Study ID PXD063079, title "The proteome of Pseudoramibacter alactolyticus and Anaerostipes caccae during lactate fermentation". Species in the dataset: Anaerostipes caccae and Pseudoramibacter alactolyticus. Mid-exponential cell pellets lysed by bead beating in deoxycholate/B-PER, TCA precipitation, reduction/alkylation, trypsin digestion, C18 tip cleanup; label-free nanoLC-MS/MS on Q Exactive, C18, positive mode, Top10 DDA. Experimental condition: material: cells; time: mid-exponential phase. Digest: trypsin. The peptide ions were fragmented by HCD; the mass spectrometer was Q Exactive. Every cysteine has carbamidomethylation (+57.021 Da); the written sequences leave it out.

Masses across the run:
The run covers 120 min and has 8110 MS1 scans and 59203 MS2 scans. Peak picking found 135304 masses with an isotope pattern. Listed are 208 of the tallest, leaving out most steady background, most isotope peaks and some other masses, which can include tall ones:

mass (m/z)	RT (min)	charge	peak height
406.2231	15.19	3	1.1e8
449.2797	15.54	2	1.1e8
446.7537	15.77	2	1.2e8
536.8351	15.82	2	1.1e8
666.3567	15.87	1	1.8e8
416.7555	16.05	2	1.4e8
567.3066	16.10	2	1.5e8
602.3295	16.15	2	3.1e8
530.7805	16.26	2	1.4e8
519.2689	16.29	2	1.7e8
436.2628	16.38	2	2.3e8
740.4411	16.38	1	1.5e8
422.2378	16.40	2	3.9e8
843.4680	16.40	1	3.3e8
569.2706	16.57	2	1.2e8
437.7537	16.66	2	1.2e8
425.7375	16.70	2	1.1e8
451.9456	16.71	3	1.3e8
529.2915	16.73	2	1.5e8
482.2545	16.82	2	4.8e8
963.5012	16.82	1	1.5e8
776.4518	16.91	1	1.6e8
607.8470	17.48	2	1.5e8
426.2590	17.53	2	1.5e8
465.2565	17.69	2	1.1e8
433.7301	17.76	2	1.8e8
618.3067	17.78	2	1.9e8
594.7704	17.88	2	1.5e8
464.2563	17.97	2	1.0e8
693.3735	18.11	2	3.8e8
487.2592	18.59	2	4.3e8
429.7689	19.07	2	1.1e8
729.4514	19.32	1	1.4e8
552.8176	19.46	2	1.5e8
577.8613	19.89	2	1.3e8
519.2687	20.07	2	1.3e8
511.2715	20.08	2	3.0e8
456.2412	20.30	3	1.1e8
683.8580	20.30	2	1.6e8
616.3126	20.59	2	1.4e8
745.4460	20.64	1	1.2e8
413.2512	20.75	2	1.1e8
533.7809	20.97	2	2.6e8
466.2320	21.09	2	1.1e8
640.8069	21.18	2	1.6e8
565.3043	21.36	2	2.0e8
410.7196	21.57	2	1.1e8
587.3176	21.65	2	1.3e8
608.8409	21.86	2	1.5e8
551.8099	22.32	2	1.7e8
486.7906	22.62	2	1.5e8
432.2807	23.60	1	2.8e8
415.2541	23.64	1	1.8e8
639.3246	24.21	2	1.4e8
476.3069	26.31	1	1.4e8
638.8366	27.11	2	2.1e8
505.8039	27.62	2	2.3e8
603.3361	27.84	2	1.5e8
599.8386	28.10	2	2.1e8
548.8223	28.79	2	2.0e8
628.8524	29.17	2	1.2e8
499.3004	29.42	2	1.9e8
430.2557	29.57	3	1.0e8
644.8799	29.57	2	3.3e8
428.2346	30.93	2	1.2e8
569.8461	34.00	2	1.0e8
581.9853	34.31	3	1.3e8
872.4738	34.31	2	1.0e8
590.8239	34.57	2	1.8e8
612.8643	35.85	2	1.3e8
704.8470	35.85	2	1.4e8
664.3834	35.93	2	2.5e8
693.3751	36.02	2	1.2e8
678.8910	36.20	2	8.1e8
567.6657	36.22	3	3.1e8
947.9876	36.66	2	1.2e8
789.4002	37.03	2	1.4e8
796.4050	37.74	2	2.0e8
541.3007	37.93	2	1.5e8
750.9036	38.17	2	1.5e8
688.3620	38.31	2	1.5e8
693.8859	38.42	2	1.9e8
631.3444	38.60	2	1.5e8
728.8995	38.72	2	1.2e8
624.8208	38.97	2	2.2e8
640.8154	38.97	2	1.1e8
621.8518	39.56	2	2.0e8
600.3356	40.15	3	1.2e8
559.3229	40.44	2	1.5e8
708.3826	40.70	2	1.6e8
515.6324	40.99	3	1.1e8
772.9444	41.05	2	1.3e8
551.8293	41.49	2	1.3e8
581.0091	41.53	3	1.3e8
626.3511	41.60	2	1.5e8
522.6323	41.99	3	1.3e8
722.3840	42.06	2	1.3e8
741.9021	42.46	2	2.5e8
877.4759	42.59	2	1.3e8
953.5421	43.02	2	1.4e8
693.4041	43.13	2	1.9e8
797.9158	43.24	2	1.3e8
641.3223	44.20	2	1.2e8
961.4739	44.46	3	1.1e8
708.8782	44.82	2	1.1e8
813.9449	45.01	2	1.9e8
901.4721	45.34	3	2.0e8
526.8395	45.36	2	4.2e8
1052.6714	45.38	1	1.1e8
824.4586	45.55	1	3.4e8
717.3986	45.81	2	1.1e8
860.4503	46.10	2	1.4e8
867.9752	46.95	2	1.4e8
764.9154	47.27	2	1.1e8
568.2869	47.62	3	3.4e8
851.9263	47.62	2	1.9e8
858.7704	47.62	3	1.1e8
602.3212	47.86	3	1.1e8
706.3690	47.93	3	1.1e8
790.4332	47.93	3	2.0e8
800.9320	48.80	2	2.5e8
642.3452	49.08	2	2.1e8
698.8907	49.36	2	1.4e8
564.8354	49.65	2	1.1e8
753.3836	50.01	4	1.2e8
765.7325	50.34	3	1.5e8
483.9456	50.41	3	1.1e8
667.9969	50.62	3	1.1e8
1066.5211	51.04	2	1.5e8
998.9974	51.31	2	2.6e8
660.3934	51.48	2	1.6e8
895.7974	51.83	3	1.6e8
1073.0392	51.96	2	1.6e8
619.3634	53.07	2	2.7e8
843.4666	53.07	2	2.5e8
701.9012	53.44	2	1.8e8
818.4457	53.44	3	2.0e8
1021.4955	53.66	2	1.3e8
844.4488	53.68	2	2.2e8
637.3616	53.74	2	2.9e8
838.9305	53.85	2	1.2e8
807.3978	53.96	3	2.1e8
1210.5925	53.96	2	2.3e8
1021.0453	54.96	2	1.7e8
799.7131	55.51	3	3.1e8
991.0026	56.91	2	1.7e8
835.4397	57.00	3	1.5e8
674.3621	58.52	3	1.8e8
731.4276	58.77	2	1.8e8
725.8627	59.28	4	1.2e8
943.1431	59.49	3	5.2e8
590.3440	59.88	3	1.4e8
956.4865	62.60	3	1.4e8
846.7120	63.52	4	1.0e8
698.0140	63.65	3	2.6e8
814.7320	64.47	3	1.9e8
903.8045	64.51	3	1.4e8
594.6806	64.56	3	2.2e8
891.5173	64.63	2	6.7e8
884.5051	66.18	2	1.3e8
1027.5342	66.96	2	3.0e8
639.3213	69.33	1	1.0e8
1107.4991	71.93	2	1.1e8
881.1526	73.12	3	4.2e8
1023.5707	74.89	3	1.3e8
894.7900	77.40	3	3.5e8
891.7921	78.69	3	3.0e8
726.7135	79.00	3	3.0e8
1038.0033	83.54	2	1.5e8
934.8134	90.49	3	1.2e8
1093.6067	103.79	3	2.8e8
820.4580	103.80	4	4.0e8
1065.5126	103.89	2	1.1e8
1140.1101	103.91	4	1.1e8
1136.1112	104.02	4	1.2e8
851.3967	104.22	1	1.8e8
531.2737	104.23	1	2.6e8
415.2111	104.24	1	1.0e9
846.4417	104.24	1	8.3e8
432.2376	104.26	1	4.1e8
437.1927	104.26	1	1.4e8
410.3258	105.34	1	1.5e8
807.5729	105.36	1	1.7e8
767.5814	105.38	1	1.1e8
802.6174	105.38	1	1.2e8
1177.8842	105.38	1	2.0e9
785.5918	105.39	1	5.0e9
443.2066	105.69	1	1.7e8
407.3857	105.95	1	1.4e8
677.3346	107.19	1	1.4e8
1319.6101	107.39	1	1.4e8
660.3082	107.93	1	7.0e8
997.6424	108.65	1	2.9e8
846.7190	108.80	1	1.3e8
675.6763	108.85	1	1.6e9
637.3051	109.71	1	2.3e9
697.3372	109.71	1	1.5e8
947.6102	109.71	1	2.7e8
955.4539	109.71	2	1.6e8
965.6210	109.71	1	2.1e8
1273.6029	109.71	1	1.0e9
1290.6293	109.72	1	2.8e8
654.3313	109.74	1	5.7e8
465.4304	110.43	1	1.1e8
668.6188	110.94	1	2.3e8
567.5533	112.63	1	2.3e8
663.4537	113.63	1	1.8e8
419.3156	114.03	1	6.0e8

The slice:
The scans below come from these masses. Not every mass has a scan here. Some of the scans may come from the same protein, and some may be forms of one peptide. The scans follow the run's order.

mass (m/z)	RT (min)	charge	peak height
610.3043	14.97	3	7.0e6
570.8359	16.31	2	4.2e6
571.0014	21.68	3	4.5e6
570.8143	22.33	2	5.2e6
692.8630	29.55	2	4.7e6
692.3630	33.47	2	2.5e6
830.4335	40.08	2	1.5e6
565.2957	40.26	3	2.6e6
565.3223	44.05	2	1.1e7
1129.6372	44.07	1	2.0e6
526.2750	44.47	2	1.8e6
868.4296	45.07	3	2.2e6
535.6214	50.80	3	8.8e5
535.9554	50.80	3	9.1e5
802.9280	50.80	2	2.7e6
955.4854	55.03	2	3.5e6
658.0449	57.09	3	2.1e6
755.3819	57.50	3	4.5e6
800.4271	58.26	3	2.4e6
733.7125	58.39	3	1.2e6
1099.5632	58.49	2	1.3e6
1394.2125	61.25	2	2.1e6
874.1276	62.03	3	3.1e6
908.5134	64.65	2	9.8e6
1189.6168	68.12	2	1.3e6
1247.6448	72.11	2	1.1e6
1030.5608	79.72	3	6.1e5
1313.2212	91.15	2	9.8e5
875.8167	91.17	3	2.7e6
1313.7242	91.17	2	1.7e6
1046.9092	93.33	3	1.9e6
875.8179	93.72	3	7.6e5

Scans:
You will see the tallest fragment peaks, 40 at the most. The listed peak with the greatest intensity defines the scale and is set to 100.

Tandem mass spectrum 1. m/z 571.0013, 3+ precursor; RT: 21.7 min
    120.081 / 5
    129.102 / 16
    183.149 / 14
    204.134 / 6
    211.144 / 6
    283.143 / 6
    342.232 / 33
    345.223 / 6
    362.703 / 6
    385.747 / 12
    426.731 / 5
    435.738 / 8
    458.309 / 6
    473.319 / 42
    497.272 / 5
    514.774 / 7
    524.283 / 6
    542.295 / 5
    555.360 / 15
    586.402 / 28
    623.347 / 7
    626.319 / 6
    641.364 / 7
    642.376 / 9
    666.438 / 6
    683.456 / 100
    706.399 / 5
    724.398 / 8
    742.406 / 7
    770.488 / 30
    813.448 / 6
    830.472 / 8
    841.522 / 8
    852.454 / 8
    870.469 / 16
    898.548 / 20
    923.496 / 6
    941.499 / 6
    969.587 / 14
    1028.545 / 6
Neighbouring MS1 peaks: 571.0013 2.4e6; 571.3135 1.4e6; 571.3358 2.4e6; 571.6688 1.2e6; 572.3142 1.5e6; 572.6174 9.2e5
Fragment annotation: nothing assigned
Possible identities: unidentified

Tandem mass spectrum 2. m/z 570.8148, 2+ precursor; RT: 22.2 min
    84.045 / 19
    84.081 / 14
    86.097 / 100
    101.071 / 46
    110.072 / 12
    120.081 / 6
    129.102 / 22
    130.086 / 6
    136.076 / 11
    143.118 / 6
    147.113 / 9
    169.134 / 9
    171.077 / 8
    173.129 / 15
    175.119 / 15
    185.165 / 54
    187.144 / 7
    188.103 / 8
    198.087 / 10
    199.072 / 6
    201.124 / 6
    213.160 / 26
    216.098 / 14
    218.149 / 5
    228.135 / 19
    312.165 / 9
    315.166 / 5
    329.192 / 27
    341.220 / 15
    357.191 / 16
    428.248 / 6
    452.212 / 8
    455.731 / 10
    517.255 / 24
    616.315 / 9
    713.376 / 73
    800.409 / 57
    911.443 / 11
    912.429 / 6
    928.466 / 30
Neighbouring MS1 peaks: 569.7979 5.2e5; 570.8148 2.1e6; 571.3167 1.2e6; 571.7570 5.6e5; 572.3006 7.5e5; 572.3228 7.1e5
Fragment annotation:
y1 +R 175.119
y3 +PG 329.192
y5 +GM 517.255
y7 +PV 713.376
y7^2 357.191
y8 +S 800.409
y9 +Q 928.466
b2 +IV 213.160
b3 +Q 341.220
b4 +S 428.248
y3-NH3 312.165
y9-NH3 911.443
y9-H2O^2 455.731
a2 185.165
int(QS-CO) 188.103
int(QS-H2O) 198.087
int(QS) 216.098
int(VQ) 228.135
int(VQS) 315.166
imm Q-NH3 84.045
imm L/I 86.097
imm Q 101.071
Possible identities: {"IVQSPVGMPGR": "high, 99%"}

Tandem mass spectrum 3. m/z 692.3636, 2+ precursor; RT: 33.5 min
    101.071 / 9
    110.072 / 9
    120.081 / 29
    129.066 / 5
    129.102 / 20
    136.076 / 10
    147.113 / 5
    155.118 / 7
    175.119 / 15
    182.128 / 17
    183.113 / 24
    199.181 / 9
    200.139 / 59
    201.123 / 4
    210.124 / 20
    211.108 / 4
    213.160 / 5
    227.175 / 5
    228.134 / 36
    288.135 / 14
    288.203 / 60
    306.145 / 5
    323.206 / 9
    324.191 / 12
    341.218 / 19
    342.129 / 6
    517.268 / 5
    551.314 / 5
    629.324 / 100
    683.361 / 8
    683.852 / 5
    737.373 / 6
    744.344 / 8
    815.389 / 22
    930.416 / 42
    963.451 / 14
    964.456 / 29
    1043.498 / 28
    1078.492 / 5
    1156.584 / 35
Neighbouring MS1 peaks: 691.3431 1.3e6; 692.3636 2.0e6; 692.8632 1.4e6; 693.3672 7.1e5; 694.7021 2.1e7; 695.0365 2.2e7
Fragment annotation:
y1 +R 175.119
y2 +I 288.203
y5 +PED 629.324
y6 +D 744.344
y7 +A 815.389
y8 +D 930.416
y9 +I 1043.498
y10 +L 1156.584
b2 +QV 228.134
b3 +L 341.218
b2-H2O 210.124
b2-NH3 211.108
b3-H2O 323.206
b3-NH3 324.191
b5-H2O 551.314
b9-NH3 964.456
a1 101.071
a2 200.139
precursor-NH3^2 683.852
int(LI-CO) 199.181
int(VL) 213.160
int(LI) 227.175
int(DPE) 342.129
Possible identities: {"QVLIDADPEDIR": "high, 99%"}

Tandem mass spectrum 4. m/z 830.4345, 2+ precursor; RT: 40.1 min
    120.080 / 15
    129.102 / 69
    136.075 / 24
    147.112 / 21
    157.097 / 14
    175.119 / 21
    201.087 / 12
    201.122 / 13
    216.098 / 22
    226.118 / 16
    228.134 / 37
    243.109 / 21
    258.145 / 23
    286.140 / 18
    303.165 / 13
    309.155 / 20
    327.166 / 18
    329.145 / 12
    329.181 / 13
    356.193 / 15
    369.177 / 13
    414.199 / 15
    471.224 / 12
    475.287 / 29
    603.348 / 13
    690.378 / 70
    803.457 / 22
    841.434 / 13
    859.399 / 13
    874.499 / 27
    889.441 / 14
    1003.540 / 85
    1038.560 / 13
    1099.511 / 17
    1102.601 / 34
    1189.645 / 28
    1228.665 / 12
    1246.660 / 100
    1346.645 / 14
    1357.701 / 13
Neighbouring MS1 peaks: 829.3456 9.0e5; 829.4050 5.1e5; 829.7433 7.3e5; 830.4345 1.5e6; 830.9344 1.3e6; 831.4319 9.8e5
Fragment annotation:
y1 +K 147.112
y4 +SLQ 475.287
y5 +Q 603.348
y6 +S 690.378
y7 +L 803.457
y8 +A 874.499
y9 +E 1003.540
y10 +V 1102.601
y11 +S 1189.645
y12 +G 1246.660
b3 +ADV 286.140
b4 +Q 414.199
b5 +G 471.224
y1-H2O 129.102
y12-H2O 1228.665
y13-NH3 1357.701
a3 258.145
int(EA) 201.087
int(LS) 201.122
int(SQ) 216.098
int(VQ) 228.134
int(LSQ) 329.181
Possible identities: {"ADVQGSVEALSQSLQK": "high, 99%"}

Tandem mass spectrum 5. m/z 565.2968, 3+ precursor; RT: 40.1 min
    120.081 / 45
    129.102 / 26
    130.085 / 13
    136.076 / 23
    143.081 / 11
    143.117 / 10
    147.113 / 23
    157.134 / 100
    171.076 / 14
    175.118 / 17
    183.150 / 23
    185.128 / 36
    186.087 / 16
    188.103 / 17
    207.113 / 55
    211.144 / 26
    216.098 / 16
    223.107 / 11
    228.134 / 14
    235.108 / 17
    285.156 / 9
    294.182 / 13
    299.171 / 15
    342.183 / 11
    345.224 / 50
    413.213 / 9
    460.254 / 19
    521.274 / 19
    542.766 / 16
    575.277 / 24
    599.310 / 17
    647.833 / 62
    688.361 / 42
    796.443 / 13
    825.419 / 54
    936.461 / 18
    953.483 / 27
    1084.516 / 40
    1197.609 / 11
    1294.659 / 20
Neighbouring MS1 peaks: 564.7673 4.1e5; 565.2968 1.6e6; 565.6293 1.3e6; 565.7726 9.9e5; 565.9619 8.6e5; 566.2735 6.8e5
Fragment annotation:
y1 +R 175.118
y3 +IG 345.224
y4 +D 460.254
y5 +D 575.277
y6 +L 688.361
y7 +H 825.419
y7^2 413.213
y8 +Q 953.483
y9 +M 1084.516
y9^2 542.766
y10 +L 1197.609
y10^2 599.310
y11 +P 1294.659
y11^2 647.833
b2 +AL 185.128
b3 +N 299.171
y8-NH3 936.461
a2 157.134
int(PL-CO) 183.150
int(NT-CO) 188.103
int(PL) 211.144
int(NT) 216.098
int(LN) 228.134
int(PLM) 342.183
Possible identities: {"ALNTPLMQHLDDIGR": "high, 99%"}

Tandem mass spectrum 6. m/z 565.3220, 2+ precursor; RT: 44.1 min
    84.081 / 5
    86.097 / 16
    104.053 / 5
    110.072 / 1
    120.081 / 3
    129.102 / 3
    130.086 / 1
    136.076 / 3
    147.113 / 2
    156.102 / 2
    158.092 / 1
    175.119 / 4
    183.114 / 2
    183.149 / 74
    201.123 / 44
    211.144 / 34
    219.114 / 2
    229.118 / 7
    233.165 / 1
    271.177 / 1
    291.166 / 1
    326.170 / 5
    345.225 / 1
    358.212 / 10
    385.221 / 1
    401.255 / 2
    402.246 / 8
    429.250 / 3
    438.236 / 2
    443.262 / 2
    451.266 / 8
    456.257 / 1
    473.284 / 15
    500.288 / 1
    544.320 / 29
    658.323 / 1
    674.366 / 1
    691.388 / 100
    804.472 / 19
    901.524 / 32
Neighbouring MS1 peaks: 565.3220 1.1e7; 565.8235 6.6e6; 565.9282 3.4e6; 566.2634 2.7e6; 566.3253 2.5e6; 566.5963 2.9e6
Fragment annotation:
y1 +R 175.119
y3 +GI 345.225
y4 +G 402.246
y5 +A 473.284
y6 +A 544.320
y7 +F 691.388
y8 +I 804.472
y9 +P 901.524
y9^2 451.266
b2 +DI 229.118
b3 +P 326.170
y1-NH3 158.092
y2-NH3 271.177
y4-NH3 385.221
y5-NH3 456.257
y7-NH3 674.366
a2 201.123
int(IP-CO) 183.149
int(IP) 211.144
int(FA) 219.114
int(PIF) 358.212
int(PIFA) 429.250
int(PIFAA) 500.288
imm L/I 86.097
imm F 120.081
Possible identities: {"DIPIFAAGGIR": "high, 99%"}

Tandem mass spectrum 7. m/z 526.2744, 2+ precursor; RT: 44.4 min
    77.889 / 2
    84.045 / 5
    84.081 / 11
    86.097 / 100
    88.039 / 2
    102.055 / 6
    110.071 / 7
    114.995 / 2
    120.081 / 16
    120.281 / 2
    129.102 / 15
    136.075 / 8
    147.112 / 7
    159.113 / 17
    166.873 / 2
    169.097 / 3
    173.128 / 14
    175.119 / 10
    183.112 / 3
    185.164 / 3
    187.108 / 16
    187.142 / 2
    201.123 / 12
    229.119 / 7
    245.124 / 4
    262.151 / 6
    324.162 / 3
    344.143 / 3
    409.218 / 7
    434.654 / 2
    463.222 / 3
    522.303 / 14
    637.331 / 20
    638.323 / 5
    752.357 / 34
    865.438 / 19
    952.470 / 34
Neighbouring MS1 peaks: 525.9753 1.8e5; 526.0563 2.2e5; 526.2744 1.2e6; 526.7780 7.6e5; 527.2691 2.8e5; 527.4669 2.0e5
Fragment annotation:
y1 +R 175.119
y2 +S 262.151
y3 +F 409.218
y4 +L 522.303
y5 +D 637.331
y6 +D 752.357
y7 +L 865.438
y8 +S 952.470
b2 +VS 187.108
y2-NH3 245.124
b2-H2O 169.097
a2 159.113
int(SL-CO) 173.128
int(SL-H2O) 183.112
int(SL) 201.123
int(LD) 229.119
int(LDD) 344.143
int(DLFS) 463.222
imm L/I 86.097
imm D 88.039
imm F 120.081
Possible identities: {"VSLDDLFSR": "high, 99%"}

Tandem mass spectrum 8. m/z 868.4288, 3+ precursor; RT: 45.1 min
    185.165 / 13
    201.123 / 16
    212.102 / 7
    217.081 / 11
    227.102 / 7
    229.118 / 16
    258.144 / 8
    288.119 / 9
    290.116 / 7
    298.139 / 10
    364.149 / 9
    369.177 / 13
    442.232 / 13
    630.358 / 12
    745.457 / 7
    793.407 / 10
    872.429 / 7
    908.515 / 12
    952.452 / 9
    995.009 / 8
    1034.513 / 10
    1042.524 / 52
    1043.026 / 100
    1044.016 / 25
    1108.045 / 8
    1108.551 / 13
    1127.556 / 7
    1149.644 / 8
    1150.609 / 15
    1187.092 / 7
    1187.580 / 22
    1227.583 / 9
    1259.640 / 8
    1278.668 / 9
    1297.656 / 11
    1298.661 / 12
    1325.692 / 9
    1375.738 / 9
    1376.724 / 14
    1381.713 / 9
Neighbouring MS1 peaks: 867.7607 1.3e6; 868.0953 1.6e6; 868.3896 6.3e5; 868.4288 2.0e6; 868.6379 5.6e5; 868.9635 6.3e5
Fragment annotation: nothing assigned
Possible identities: unidentified

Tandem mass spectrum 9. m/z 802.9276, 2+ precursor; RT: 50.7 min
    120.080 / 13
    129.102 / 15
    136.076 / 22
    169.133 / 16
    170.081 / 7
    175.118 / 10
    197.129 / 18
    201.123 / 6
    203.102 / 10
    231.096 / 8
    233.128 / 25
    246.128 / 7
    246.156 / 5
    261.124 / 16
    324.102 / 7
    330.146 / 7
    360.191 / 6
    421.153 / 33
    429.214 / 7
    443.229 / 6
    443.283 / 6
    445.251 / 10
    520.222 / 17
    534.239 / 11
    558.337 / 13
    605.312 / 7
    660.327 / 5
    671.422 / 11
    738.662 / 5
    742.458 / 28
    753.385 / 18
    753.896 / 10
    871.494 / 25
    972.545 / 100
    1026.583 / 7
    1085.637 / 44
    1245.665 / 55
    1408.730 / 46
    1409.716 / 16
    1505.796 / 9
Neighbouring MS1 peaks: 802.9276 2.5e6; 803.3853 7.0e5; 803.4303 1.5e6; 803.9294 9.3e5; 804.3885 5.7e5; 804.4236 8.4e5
Fragment annotation:
y1 +R 175.118
y2 +A 246.156
y4 +QA 445.251
y5 +I 558.337
y6 +L 671.422
y7 +A 742.458
y8 +E 871.494
y9 +T 972.545
y10 +I 1085.637
y11 +C 1245.665
y12 +Y 1408.730
y13 +P 1505.796
y13^2 753.385
b2 +VP 197.129
b3 +Y 360.191
b4 +C 520.222
a2 169.133
int(TE-CO) 203.102
int(TE) 231.096
int(PY-CO) 233.128
int(PY) 261.124
int(YC) 324.102
int(PYC) 421.153
int(PYCI) 534.239
imm Y 136.076
Possible identities: {"VPYCITEALIQAAR": "high, 99%"}

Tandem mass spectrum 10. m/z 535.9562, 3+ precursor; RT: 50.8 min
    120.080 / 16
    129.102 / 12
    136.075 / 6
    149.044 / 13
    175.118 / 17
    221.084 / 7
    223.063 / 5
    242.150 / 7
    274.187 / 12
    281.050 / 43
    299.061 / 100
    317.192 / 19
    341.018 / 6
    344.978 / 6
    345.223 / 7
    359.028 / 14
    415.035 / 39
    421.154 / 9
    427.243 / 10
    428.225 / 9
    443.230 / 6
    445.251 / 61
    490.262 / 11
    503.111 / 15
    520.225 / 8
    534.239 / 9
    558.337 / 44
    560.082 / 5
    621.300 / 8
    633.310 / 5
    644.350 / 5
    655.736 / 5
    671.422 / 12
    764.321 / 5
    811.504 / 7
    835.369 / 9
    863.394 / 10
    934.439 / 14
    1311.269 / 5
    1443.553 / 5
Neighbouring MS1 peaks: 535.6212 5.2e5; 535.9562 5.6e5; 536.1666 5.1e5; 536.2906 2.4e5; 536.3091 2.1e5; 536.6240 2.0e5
Fragment annotation:
y1 +R 175.118
y3 +AA 317.192
y4 +Q 445.251
y5 +I 558.337
y6 +L 671.422
b4 520.225
b5 +I 633.310
b7 +TE 863.394
b8 +A 934.439
y4-NH3 428.225
y8-H2O^2 427.243
int(PYC) 421.154
int(PYCI) 534.239
imm Y 136.075
Possible identities: {"VPYCITEALIQAAR at M+1": "high, 99%"}

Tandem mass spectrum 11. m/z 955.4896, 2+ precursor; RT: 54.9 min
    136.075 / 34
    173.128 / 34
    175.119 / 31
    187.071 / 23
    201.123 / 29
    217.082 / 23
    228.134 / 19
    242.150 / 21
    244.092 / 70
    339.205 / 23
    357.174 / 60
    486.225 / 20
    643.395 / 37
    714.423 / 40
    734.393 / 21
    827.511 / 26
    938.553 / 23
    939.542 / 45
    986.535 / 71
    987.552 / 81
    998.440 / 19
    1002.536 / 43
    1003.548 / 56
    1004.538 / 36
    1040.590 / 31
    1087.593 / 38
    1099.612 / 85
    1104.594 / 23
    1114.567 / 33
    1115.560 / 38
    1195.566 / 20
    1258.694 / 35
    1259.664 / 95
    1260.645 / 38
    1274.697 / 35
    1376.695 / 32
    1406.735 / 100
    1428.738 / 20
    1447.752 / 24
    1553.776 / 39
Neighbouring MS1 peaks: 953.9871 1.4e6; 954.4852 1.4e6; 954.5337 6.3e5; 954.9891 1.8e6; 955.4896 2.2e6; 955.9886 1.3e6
Fragment annotation:
y1 +R 175.119
y6 643.395
y7 +A 714.423
y8 +I 827.511
y11 +GSQ 1099.612
y12 +C 1259.664
y13 +F 1406.735
y14 +F 1553.776
b2 +DA 187.071
b3 +G 244.092
b4 +L 357.174
y9-NH3 938.553
int(QI) 242.150
Possible identities: {"DAGLFFCGSQIAGLQGIR": "fairly high, 90%"}

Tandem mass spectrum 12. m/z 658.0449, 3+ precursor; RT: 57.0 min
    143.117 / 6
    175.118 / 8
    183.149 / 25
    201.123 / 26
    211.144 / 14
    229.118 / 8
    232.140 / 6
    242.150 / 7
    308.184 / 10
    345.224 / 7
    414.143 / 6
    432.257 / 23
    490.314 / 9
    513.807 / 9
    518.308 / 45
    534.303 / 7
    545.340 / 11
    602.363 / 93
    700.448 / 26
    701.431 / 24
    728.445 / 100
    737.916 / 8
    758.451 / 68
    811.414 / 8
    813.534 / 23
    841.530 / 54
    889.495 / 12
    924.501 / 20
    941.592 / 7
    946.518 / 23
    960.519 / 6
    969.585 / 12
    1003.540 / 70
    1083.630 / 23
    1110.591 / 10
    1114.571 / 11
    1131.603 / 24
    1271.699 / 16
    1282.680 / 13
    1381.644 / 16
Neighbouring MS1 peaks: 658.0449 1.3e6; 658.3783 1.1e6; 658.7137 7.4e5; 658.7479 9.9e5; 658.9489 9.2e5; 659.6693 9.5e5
Fragment annotation:
y1 +R 175.118
y2 +G 232.140
y3 +L 345.224
y4 +S 432.257
y5 +I 545.340
y6 +G 602.363
y7 +V 701.431
y8 +G 758.451
y9 +M 889.495
y10 +G 946.518
y11 +G 1003.540
y12 +Q 1131.603
b4 518.308
b5^2 +P 308.184
b6 +L 728.445
b7 +L 841.530
b8 +Q 969.585
b9^2 +G 513.807
b10 +G 1083.630
b12 +MG 1271.699
y12-NH3 1114.571
a4 490.314
a6 700.448
a7 813.534
a8 941.592
int(PL-CO) 183.149
int(IS) 201.123
int(PL) 211.144
int(LQ) 242.150
Possible identities: {"RLTFPLLQGGMGVGISLGR": "high, 99%"}

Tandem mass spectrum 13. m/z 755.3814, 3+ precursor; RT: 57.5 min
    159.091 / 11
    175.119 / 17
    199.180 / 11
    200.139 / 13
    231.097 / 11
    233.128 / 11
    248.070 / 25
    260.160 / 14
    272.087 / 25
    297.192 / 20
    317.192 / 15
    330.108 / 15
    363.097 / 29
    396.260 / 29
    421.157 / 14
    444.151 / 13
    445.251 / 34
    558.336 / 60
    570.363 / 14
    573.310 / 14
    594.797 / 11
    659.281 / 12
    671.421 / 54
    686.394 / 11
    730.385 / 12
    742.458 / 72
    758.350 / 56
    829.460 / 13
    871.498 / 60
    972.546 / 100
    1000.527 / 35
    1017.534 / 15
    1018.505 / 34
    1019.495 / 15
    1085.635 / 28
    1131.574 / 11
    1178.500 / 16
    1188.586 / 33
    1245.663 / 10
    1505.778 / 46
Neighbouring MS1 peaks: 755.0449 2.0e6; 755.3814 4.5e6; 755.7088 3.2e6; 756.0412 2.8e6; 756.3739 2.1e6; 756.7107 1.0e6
Fragment annotation:
y1 +R 175.119
y3 +AA 317.192
y4 +Q 445.251
y5 +I 558.336
y6 +L 671.421
y7 +A 742.458
y8 +E 871.498
y9 +T 972.546
y10 +I 1085.635
y11 +C 1245.663
y13 +PY 1505.778
b2 +SC 248.070
b3 +D 363.097
b6 +PAK 659.281
b7 +V 758.350
b10 +PYC 1178.500
int(AK) 200.139
int(TE) 231.097
int(PAK) 297.192
int(PAKV) 396.260
int(PYC) 421.157
int(CDPA) 444.151
Possible identities: {"SCDPAKVPYCITEALIQAAR at M+1": "high, 99%"}

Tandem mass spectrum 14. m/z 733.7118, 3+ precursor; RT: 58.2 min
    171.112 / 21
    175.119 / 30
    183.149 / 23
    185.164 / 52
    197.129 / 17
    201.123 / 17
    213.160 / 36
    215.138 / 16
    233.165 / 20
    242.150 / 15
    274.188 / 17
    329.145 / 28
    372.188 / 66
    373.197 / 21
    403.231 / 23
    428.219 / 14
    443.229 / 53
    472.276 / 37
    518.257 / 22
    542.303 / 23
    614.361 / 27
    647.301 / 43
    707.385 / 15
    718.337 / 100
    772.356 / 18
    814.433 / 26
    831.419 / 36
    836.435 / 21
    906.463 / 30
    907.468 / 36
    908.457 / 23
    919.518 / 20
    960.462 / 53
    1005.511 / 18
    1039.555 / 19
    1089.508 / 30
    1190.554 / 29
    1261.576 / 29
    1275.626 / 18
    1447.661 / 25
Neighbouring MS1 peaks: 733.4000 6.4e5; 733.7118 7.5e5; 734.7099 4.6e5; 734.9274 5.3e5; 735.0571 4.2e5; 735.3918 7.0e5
Fragment annotation:
y1 +R 175.119
y2 +V 274.188
y3 +E 403.231
y4 +D 518.257
y5 +E 647.301
y6 +A 718.337
y7 +I 831.419
y8 +E 960.462
y9 +E 1089.508
y10 +T 1190.554
b2 +VI 213.160
b9-H2O 919.518
a2 185.164
int(VA) 171.112
int(IS) 201.123
int(VDN) 329.145
Possible identities: {"VIVDNPISVATEEIAEDEVR at M+1": "high, 98%"}

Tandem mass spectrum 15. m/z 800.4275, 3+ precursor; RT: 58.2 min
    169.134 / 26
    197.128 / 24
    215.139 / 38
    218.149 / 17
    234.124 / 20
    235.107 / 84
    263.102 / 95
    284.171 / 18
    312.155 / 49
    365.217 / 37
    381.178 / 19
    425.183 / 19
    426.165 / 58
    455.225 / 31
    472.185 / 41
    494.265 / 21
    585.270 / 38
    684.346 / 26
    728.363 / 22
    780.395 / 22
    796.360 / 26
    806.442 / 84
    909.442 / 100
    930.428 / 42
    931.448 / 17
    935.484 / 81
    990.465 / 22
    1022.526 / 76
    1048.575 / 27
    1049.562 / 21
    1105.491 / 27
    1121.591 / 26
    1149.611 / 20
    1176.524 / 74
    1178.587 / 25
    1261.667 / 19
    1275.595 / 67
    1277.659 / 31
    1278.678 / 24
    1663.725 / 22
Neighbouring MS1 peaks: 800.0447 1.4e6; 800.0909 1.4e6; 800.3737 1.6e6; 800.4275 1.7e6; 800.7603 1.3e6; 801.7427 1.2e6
Fragment annotation:
y2 +AK 218.149
y3 +F 365.217
y8 806.442
y9 +E 935.484
y10 +L 1048.575
y11 +T 1149.611
y13 +GA 1277.659
b7 780.395
b8 +E 909.442
b8^2 455.225
b9 +I 1022.526
b10 +V 1121.591
Possible identities: {"IISHSQNEIVGATLEGAEALFAK at M+1": "fairly high, 90%"}

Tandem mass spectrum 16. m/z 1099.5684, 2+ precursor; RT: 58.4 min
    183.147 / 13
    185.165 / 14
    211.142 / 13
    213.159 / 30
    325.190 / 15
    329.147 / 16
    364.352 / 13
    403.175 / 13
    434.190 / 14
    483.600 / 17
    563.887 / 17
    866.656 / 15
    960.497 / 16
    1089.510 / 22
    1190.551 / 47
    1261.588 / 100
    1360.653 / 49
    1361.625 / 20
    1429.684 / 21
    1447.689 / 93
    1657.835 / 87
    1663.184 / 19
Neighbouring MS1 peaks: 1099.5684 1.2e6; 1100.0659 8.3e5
Fragment annotation:
y9 1089.510
y10 +T 1190.551
y11 +A 1261.588
y12 +V 1360.653
y13 +S 1447.689
y15 +PI 1657.835
b2 +VI 213.159
y13-H2O 1429.684
a2 185.165
int(PI-CO) 183.147
int(PI) 211.142
int(VDN) 329.147
Possible identities: {"VIVDNPISVATEEIAEDEVR": "fairly high, 90%"}

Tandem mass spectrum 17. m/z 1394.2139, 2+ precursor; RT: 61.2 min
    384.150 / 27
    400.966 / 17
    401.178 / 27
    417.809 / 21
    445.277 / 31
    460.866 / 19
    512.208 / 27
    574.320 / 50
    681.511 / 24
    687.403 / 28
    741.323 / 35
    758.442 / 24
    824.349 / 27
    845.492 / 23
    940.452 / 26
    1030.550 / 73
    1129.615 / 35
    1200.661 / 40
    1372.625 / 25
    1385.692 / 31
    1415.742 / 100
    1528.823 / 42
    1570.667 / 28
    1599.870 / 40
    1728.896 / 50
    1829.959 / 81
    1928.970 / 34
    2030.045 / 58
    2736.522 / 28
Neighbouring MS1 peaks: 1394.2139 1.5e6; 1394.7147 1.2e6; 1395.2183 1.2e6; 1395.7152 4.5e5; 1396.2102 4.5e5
Fragment annotation: nothing assigned
Possible identities: no confident match

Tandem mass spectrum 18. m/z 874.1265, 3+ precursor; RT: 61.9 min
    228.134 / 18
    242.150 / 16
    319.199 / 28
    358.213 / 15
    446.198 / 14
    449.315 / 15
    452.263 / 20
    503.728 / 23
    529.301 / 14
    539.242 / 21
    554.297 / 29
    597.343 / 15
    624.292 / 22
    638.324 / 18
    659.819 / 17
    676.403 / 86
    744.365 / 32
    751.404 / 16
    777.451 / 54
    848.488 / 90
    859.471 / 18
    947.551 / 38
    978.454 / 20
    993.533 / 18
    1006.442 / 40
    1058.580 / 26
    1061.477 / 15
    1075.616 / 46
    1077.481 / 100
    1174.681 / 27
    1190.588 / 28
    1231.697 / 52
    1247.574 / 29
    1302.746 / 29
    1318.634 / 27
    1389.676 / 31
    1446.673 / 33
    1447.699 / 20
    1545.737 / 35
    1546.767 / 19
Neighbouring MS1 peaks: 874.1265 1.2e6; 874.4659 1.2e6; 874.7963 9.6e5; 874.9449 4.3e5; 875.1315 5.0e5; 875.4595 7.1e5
Fragment annotation:
y3 +ATK 319.199
y6 +PFI 676.403
y7 +T 777.451
y8 +A 848.488
y9 +V 947.551
y10 +Q 1075.616
y11 +V 1174.681
y12 +G 1231.697
y13 +A 1302.746
b4 446.198
b7 +LNA 744.365
b9 +MM 1006.442
b9^2 503.728
b10 +A 1077.481
b10^2 539.242
b11 +L 1190.588
b12 +G 1247.574
b12^2 624.292
b13 +A 1318.634
b13^2 659.819
b14 +A 1389.676
b15 +G 1446.673
b16 +V 1545.737
y10-NH3 1058.580
y10-H2O^2 529.301
a9 978.454
int(LN) 228.134
int(ALG) 242.150
int(PFI) 358.213
Possible identities: {"SRSDLNAMMALGAAGVQVATPFIATK": "high, 99%"}

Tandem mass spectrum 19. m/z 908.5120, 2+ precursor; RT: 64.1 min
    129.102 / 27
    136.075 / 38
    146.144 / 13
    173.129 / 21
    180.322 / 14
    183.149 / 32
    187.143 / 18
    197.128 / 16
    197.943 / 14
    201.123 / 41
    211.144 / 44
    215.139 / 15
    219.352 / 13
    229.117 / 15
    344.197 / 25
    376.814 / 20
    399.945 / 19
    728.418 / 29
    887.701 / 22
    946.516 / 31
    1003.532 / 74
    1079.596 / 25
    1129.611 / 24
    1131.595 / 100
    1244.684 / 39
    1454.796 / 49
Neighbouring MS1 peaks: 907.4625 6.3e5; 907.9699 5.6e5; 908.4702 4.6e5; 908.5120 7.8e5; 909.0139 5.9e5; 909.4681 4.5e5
Compared with scan 12, the neutral mass is about 156.10 Da lighter. The peaks in common include scan 12's y10, y11 and y12.
Fragment annotation:
y10 946.516
y11 +G 1003.532
y12 +Q 1131.595
y13 +L 1244.684
y15 +PL 1454.796
b2 +LT 215.139
b2-H2O 197.128
b3-H2O 344.197
a2 187.143
int(IS-CO) 173.129
int(PL-CO) 183.149
int(IS) 201.123
int(PL) 211.144
Possible identities: {"LTFPLLQGGMGVGISLGR": "fairly high, 90%"}

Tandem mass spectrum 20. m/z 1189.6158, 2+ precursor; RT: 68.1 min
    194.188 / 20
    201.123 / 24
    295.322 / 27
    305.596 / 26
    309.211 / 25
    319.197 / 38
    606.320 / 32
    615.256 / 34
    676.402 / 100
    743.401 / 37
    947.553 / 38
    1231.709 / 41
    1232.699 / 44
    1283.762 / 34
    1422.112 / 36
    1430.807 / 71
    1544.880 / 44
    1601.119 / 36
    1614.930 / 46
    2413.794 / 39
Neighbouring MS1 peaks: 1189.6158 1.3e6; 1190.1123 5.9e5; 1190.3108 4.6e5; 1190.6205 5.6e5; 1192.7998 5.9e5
Fragment annotation:
y3 +ATK 319.197
y6 +PFI 676.402
y9 +VAT 947.553
y12 +GVQ 1231.709
y15 +GAA 1430.807
y17 +AL 1614.930
b6-NH3 615.256
Possible identities: {"SDLNAMMALGAAGVQVATPFIATK at M+1": "medium, 80%", "SDLN[Deamidated]AMMALGAAGVQVATPFIATK": "very low, 10%"}

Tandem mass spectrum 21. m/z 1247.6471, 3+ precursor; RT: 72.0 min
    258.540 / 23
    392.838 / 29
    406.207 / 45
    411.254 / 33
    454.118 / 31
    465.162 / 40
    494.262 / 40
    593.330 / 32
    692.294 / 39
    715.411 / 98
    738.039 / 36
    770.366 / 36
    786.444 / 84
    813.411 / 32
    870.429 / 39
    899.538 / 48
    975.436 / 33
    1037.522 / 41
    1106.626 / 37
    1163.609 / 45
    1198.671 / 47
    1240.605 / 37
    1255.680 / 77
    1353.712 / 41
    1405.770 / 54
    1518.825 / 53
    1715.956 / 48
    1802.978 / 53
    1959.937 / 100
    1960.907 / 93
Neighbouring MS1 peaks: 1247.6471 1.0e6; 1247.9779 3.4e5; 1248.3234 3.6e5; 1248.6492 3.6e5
Fragment annotation:
y4 406.207
y7 +PIV 715.411
y8 +A 786.444
y9 +I 899.538
y12 +PAM 1198.671
y13 +G 1255.680
y19 1959.937
b9 770.366
b15 1240.605
b16 +I 1353.712
b12-H2O 1037.522
Possible identities: {"AAVDAGVDAVVSGAGIP[Oxidation]LSLPEYAEDGPAMIAPIVSSGR at M+2": "medium, 80%", "AAVDAGVDAVVSGAGIPLSLP[Oxidation]EYAEDGPAMIAPIVSSGR at M+2": "very low, 10%"}

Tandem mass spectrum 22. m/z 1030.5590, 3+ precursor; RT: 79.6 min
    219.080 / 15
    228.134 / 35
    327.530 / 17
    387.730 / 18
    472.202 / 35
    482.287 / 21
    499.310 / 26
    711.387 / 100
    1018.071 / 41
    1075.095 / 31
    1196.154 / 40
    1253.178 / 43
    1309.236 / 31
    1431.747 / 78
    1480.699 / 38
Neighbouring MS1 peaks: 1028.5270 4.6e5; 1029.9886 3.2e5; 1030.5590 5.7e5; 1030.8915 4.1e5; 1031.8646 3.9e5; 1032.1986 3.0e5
Fragment annotation:
y4 499.310
y6 +PD 711.387
y18^2 1018.071
y21^2 +ENI 1196.154
y23^2 +LL 1309.236
b2 +NI 228.134
b4 +DE 472.202
y4-NH3 482.287
Possible identities: {"NIDELLENILLVAEIEELKADPDRPAR at M+1": "low, 60%"}

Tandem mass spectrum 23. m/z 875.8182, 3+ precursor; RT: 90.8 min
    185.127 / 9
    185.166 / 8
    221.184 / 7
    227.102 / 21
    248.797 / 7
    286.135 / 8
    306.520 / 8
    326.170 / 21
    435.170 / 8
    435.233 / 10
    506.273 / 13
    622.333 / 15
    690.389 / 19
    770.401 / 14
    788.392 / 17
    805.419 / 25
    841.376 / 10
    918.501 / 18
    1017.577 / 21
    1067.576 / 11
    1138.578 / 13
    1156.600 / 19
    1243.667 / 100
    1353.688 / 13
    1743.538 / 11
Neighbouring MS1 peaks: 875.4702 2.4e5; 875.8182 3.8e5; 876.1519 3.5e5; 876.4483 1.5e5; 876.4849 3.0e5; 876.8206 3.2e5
Fragment annotation:
y3 +PYR 435.233
y4 +A 506.273
y6 +AL 690.389
y7 +D 805.419
y8 +I 918.501
y9 +V 1017.577
y11 +PE 1243.667
y11^2 622.333
b2 +AL 185.127
b8 788.392
b12 1156.600
b12-H2O 1138.578
int(PE) 227.102
int(PEV) 326.170
Possible identities: {"ALLTGTCAPLSALIPEVIDALAPYR": "fairly high, 90%"}

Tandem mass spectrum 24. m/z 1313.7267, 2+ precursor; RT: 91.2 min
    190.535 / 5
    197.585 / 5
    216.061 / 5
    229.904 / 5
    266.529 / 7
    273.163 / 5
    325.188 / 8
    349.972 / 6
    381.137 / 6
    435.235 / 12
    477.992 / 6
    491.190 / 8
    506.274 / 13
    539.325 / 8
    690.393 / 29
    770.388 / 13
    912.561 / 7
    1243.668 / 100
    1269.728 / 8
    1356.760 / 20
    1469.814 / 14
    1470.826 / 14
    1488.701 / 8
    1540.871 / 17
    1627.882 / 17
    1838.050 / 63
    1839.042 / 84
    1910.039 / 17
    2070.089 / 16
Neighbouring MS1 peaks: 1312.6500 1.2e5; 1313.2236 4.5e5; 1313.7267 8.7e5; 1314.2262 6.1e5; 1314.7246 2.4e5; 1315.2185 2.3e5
Fragment annotation:
y3 +PYR 435.235
y4 +A 506.274
y6 +AL 690.393
y11 1243.668
y12 +I 1356.760
y13 +L 1469.814
y14 +A 1540.871
y15 +S 1627.882
y17 +PL 1838.050
b6-H2O 539.325
b8-H2O 770.388
y13 M+1 1470.826
y17 M+1 1839.042
Possible identities: {"ALLTGTCAPLSALIPEVIDALAPYR at M+1": "fairly high, 90%"}

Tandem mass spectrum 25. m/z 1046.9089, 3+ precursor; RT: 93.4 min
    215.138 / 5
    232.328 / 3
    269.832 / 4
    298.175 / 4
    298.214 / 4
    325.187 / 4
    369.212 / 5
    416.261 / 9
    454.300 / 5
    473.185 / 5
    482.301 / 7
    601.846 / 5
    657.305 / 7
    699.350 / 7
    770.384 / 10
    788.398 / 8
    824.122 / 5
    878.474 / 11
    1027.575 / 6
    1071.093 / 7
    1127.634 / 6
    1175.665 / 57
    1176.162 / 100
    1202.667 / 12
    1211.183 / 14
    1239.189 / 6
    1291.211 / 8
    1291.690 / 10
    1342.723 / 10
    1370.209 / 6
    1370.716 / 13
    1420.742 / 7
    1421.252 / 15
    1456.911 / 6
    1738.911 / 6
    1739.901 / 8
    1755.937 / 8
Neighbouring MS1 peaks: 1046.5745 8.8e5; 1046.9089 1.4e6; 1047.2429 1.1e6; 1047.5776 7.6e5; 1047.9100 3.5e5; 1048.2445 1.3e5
Fragment annotation:
y4 416.261
y11 1202.667
y11^2 601.846
y16 1755.937
y16^2 878.474
y22^2 1175.665
y23^2 +A 1211.183
y24^2 +C 1291.211
y26^2 +GT 1370.209
y27^2 +T 1420.742
b3 +ALL 298.214
b8 788.398
y16-NH3 1738.911
b7-H2O 699.350
b8-H2O 770.384
int(LT) 215.138
int(PLS) 298.175
int(APLS) 369.212
int(PLSAL) 482.301
y22^2 M+1 1176.162
y26^2 M+1 1370.716
y27^2 M+1 1421.252
y16-NH3 M+1 1739.901
Possible identities: {"ALLTGTCAPLSALIPEVIDALAPYRDLAGR at M+1": "fairly high, 90%"}

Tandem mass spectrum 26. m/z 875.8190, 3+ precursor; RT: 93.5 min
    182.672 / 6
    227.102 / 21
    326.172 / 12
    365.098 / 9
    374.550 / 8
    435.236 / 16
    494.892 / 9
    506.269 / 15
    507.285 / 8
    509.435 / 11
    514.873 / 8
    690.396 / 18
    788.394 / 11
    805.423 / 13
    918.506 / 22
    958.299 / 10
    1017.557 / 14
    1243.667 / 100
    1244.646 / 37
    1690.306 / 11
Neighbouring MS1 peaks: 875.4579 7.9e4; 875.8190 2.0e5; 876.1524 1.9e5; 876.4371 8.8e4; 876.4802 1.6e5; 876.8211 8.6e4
The same precursor as scan 23, but 3 min later. The peaks in common include scan 23's b8, y3, y4, y6, y7, y8, y9 and y11.
Fragment annotation:
y3 +PYR 435.236
y4 +A 506.269
y6 +AL 690.396
y7 +D 805.423
y8 +I 918.506
y9 +V 1017.557
y11 +PE 1243.667
b8 788.394
int(PE) 227.102
int(PEV) 326.172
Possible identities: {"ALLTGTCAPLSALIPEVIDALAPYR": "fairly high, 90%"}

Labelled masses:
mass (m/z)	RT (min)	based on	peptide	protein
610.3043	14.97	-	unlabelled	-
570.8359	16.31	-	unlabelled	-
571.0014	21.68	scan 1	unlabelled	-
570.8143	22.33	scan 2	IVQSPVGMPGR	Probable nitronate monooxygenase (E6MIQ8)
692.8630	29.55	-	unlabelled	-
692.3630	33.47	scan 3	QVLIDADPEDIR	Probable nitronate monooxygenase (E6MIQ8)
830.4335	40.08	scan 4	ADVQGSVEALSQSLQK	infB
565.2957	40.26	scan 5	ALNTPLMQHLDDIGR	Probable nitronate monooxygenase (E6MIQ8)
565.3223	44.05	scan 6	DIPIFAAGGIR	Probable nitronate monooxygenase (E6MIQ8)
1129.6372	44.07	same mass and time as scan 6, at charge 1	DIPIFAAGGIR	Probable nitronate monooxygenase (E6MIQ8)
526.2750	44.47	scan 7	VSLDDLFSR	infB
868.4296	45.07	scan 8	unlabelled	-
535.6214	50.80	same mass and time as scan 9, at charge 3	VPYCITEALIQAAR	Probable nitronate monooxygenase (E6MIQ8)
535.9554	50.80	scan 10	VPYCITEALIQAAR at M+1	Probable nitronate monooxygenase (E6MIQ8)
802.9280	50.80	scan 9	VPYCITEALIQAAR	Probable nitronate monooxygenase (E6MIQ8)
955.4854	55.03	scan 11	DAGLFFCGSQIAGLQGIR	Probable nitronate monooxygenase (E6MIQ8)
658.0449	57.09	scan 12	RLTFPLLQGGMGVGISLGR	Probable nitronate monooxygenase (E6MIQ8)
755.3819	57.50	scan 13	SCDPAKVPYCITEALIQAAR at M+1	Probable nitronate monooxygenase (E6MIQ8)
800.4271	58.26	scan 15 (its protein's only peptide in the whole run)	IISHSQNEIVGATLEGAEALFAK at M+1	rpoZ (rests on one peptide)
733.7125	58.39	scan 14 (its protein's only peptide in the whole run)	VIVDNPISVATEEIAEDEVR at M+1	rpoZ (rests on one peptide)
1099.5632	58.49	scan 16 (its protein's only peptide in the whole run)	VIVDNPISVATEEIAEDEVR	rpoZ (rests on one peptide)
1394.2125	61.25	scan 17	unlabelled	-
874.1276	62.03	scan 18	SRSDLNAMMALGAAGVQVATPFIATK	Probable nitronate monooxygenase (E6MIQ8)
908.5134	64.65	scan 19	LTFPLLQGGMGVGISLGR	Probable nitronate monooxygenase (E6MIQ8)
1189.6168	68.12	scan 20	SDLNAMMALGAAGVQVATPFIATK at M+1 (uncertain)	Probable nitronate monooxygenase (E6MIQ8)
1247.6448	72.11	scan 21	AAVDAGVDAVVSGAGIP[Oxidation]LSLPEYAEDGPAMIAPIVSSGR at M+2 (site uncertain)	Probable nitronate monooxygenase (E6MIQ8)
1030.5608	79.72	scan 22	NIDELLENILLVAEIEELKADPDRPAR at M+1 (uncertain)	infB, if the peptide is right
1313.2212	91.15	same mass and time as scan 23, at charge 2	ALLTGTCAPLSALIPEVIDALAPYR	Probable nitronate monooxygenase (E6MIQ8)
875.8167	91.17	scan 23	ALLTGTCAPLSALIPEVIDALAPYR	Probable nitronate monooxygenase (E6MIQ8)
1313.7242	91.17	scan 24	ALLTGTCAPLSALIPEVIDALAPYR at M+1	Probable nitronate monooxygenase (E6MIQ8)
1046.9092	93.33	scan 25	ALLTGTCAPLSALIPEVIDALAPYRDLAGR at M+1	Probable nitronate monooxygenase (E6MIQ8)
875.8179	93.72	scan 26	ALLTGTCAPLSALIPEVIDALAPYR	Probable nitronate monooxygenase (E6MIQ8)

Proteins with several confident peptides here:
- Scans 2, 3, 5, 6, 9, 10, 11, 12, 13, 18, 19, 20, 21, 23, 24, 25 and 26: 14 peptides of Probable nitronate monooxygenase (HMP0721_1893, E6MIQ8). These scans cover residues 13-31, 103-141, 178-244, 254-291, 303-322 and 326-343 of its 353 residues.
- Scans 4 and 7: 2 peptides of Translation initiation factor IF-2 (infB, E6MF50). These scans cover residues 575-583 and 598-613 of its 792 residues. Scan 22 may belong here too.
- Scans 14, 15 and 16: 2 peptides of DNA-directed RNA polymerase subunit omega (rpoZ, E6MFJ1). These scans cover residues 54-96 of its 115 residues.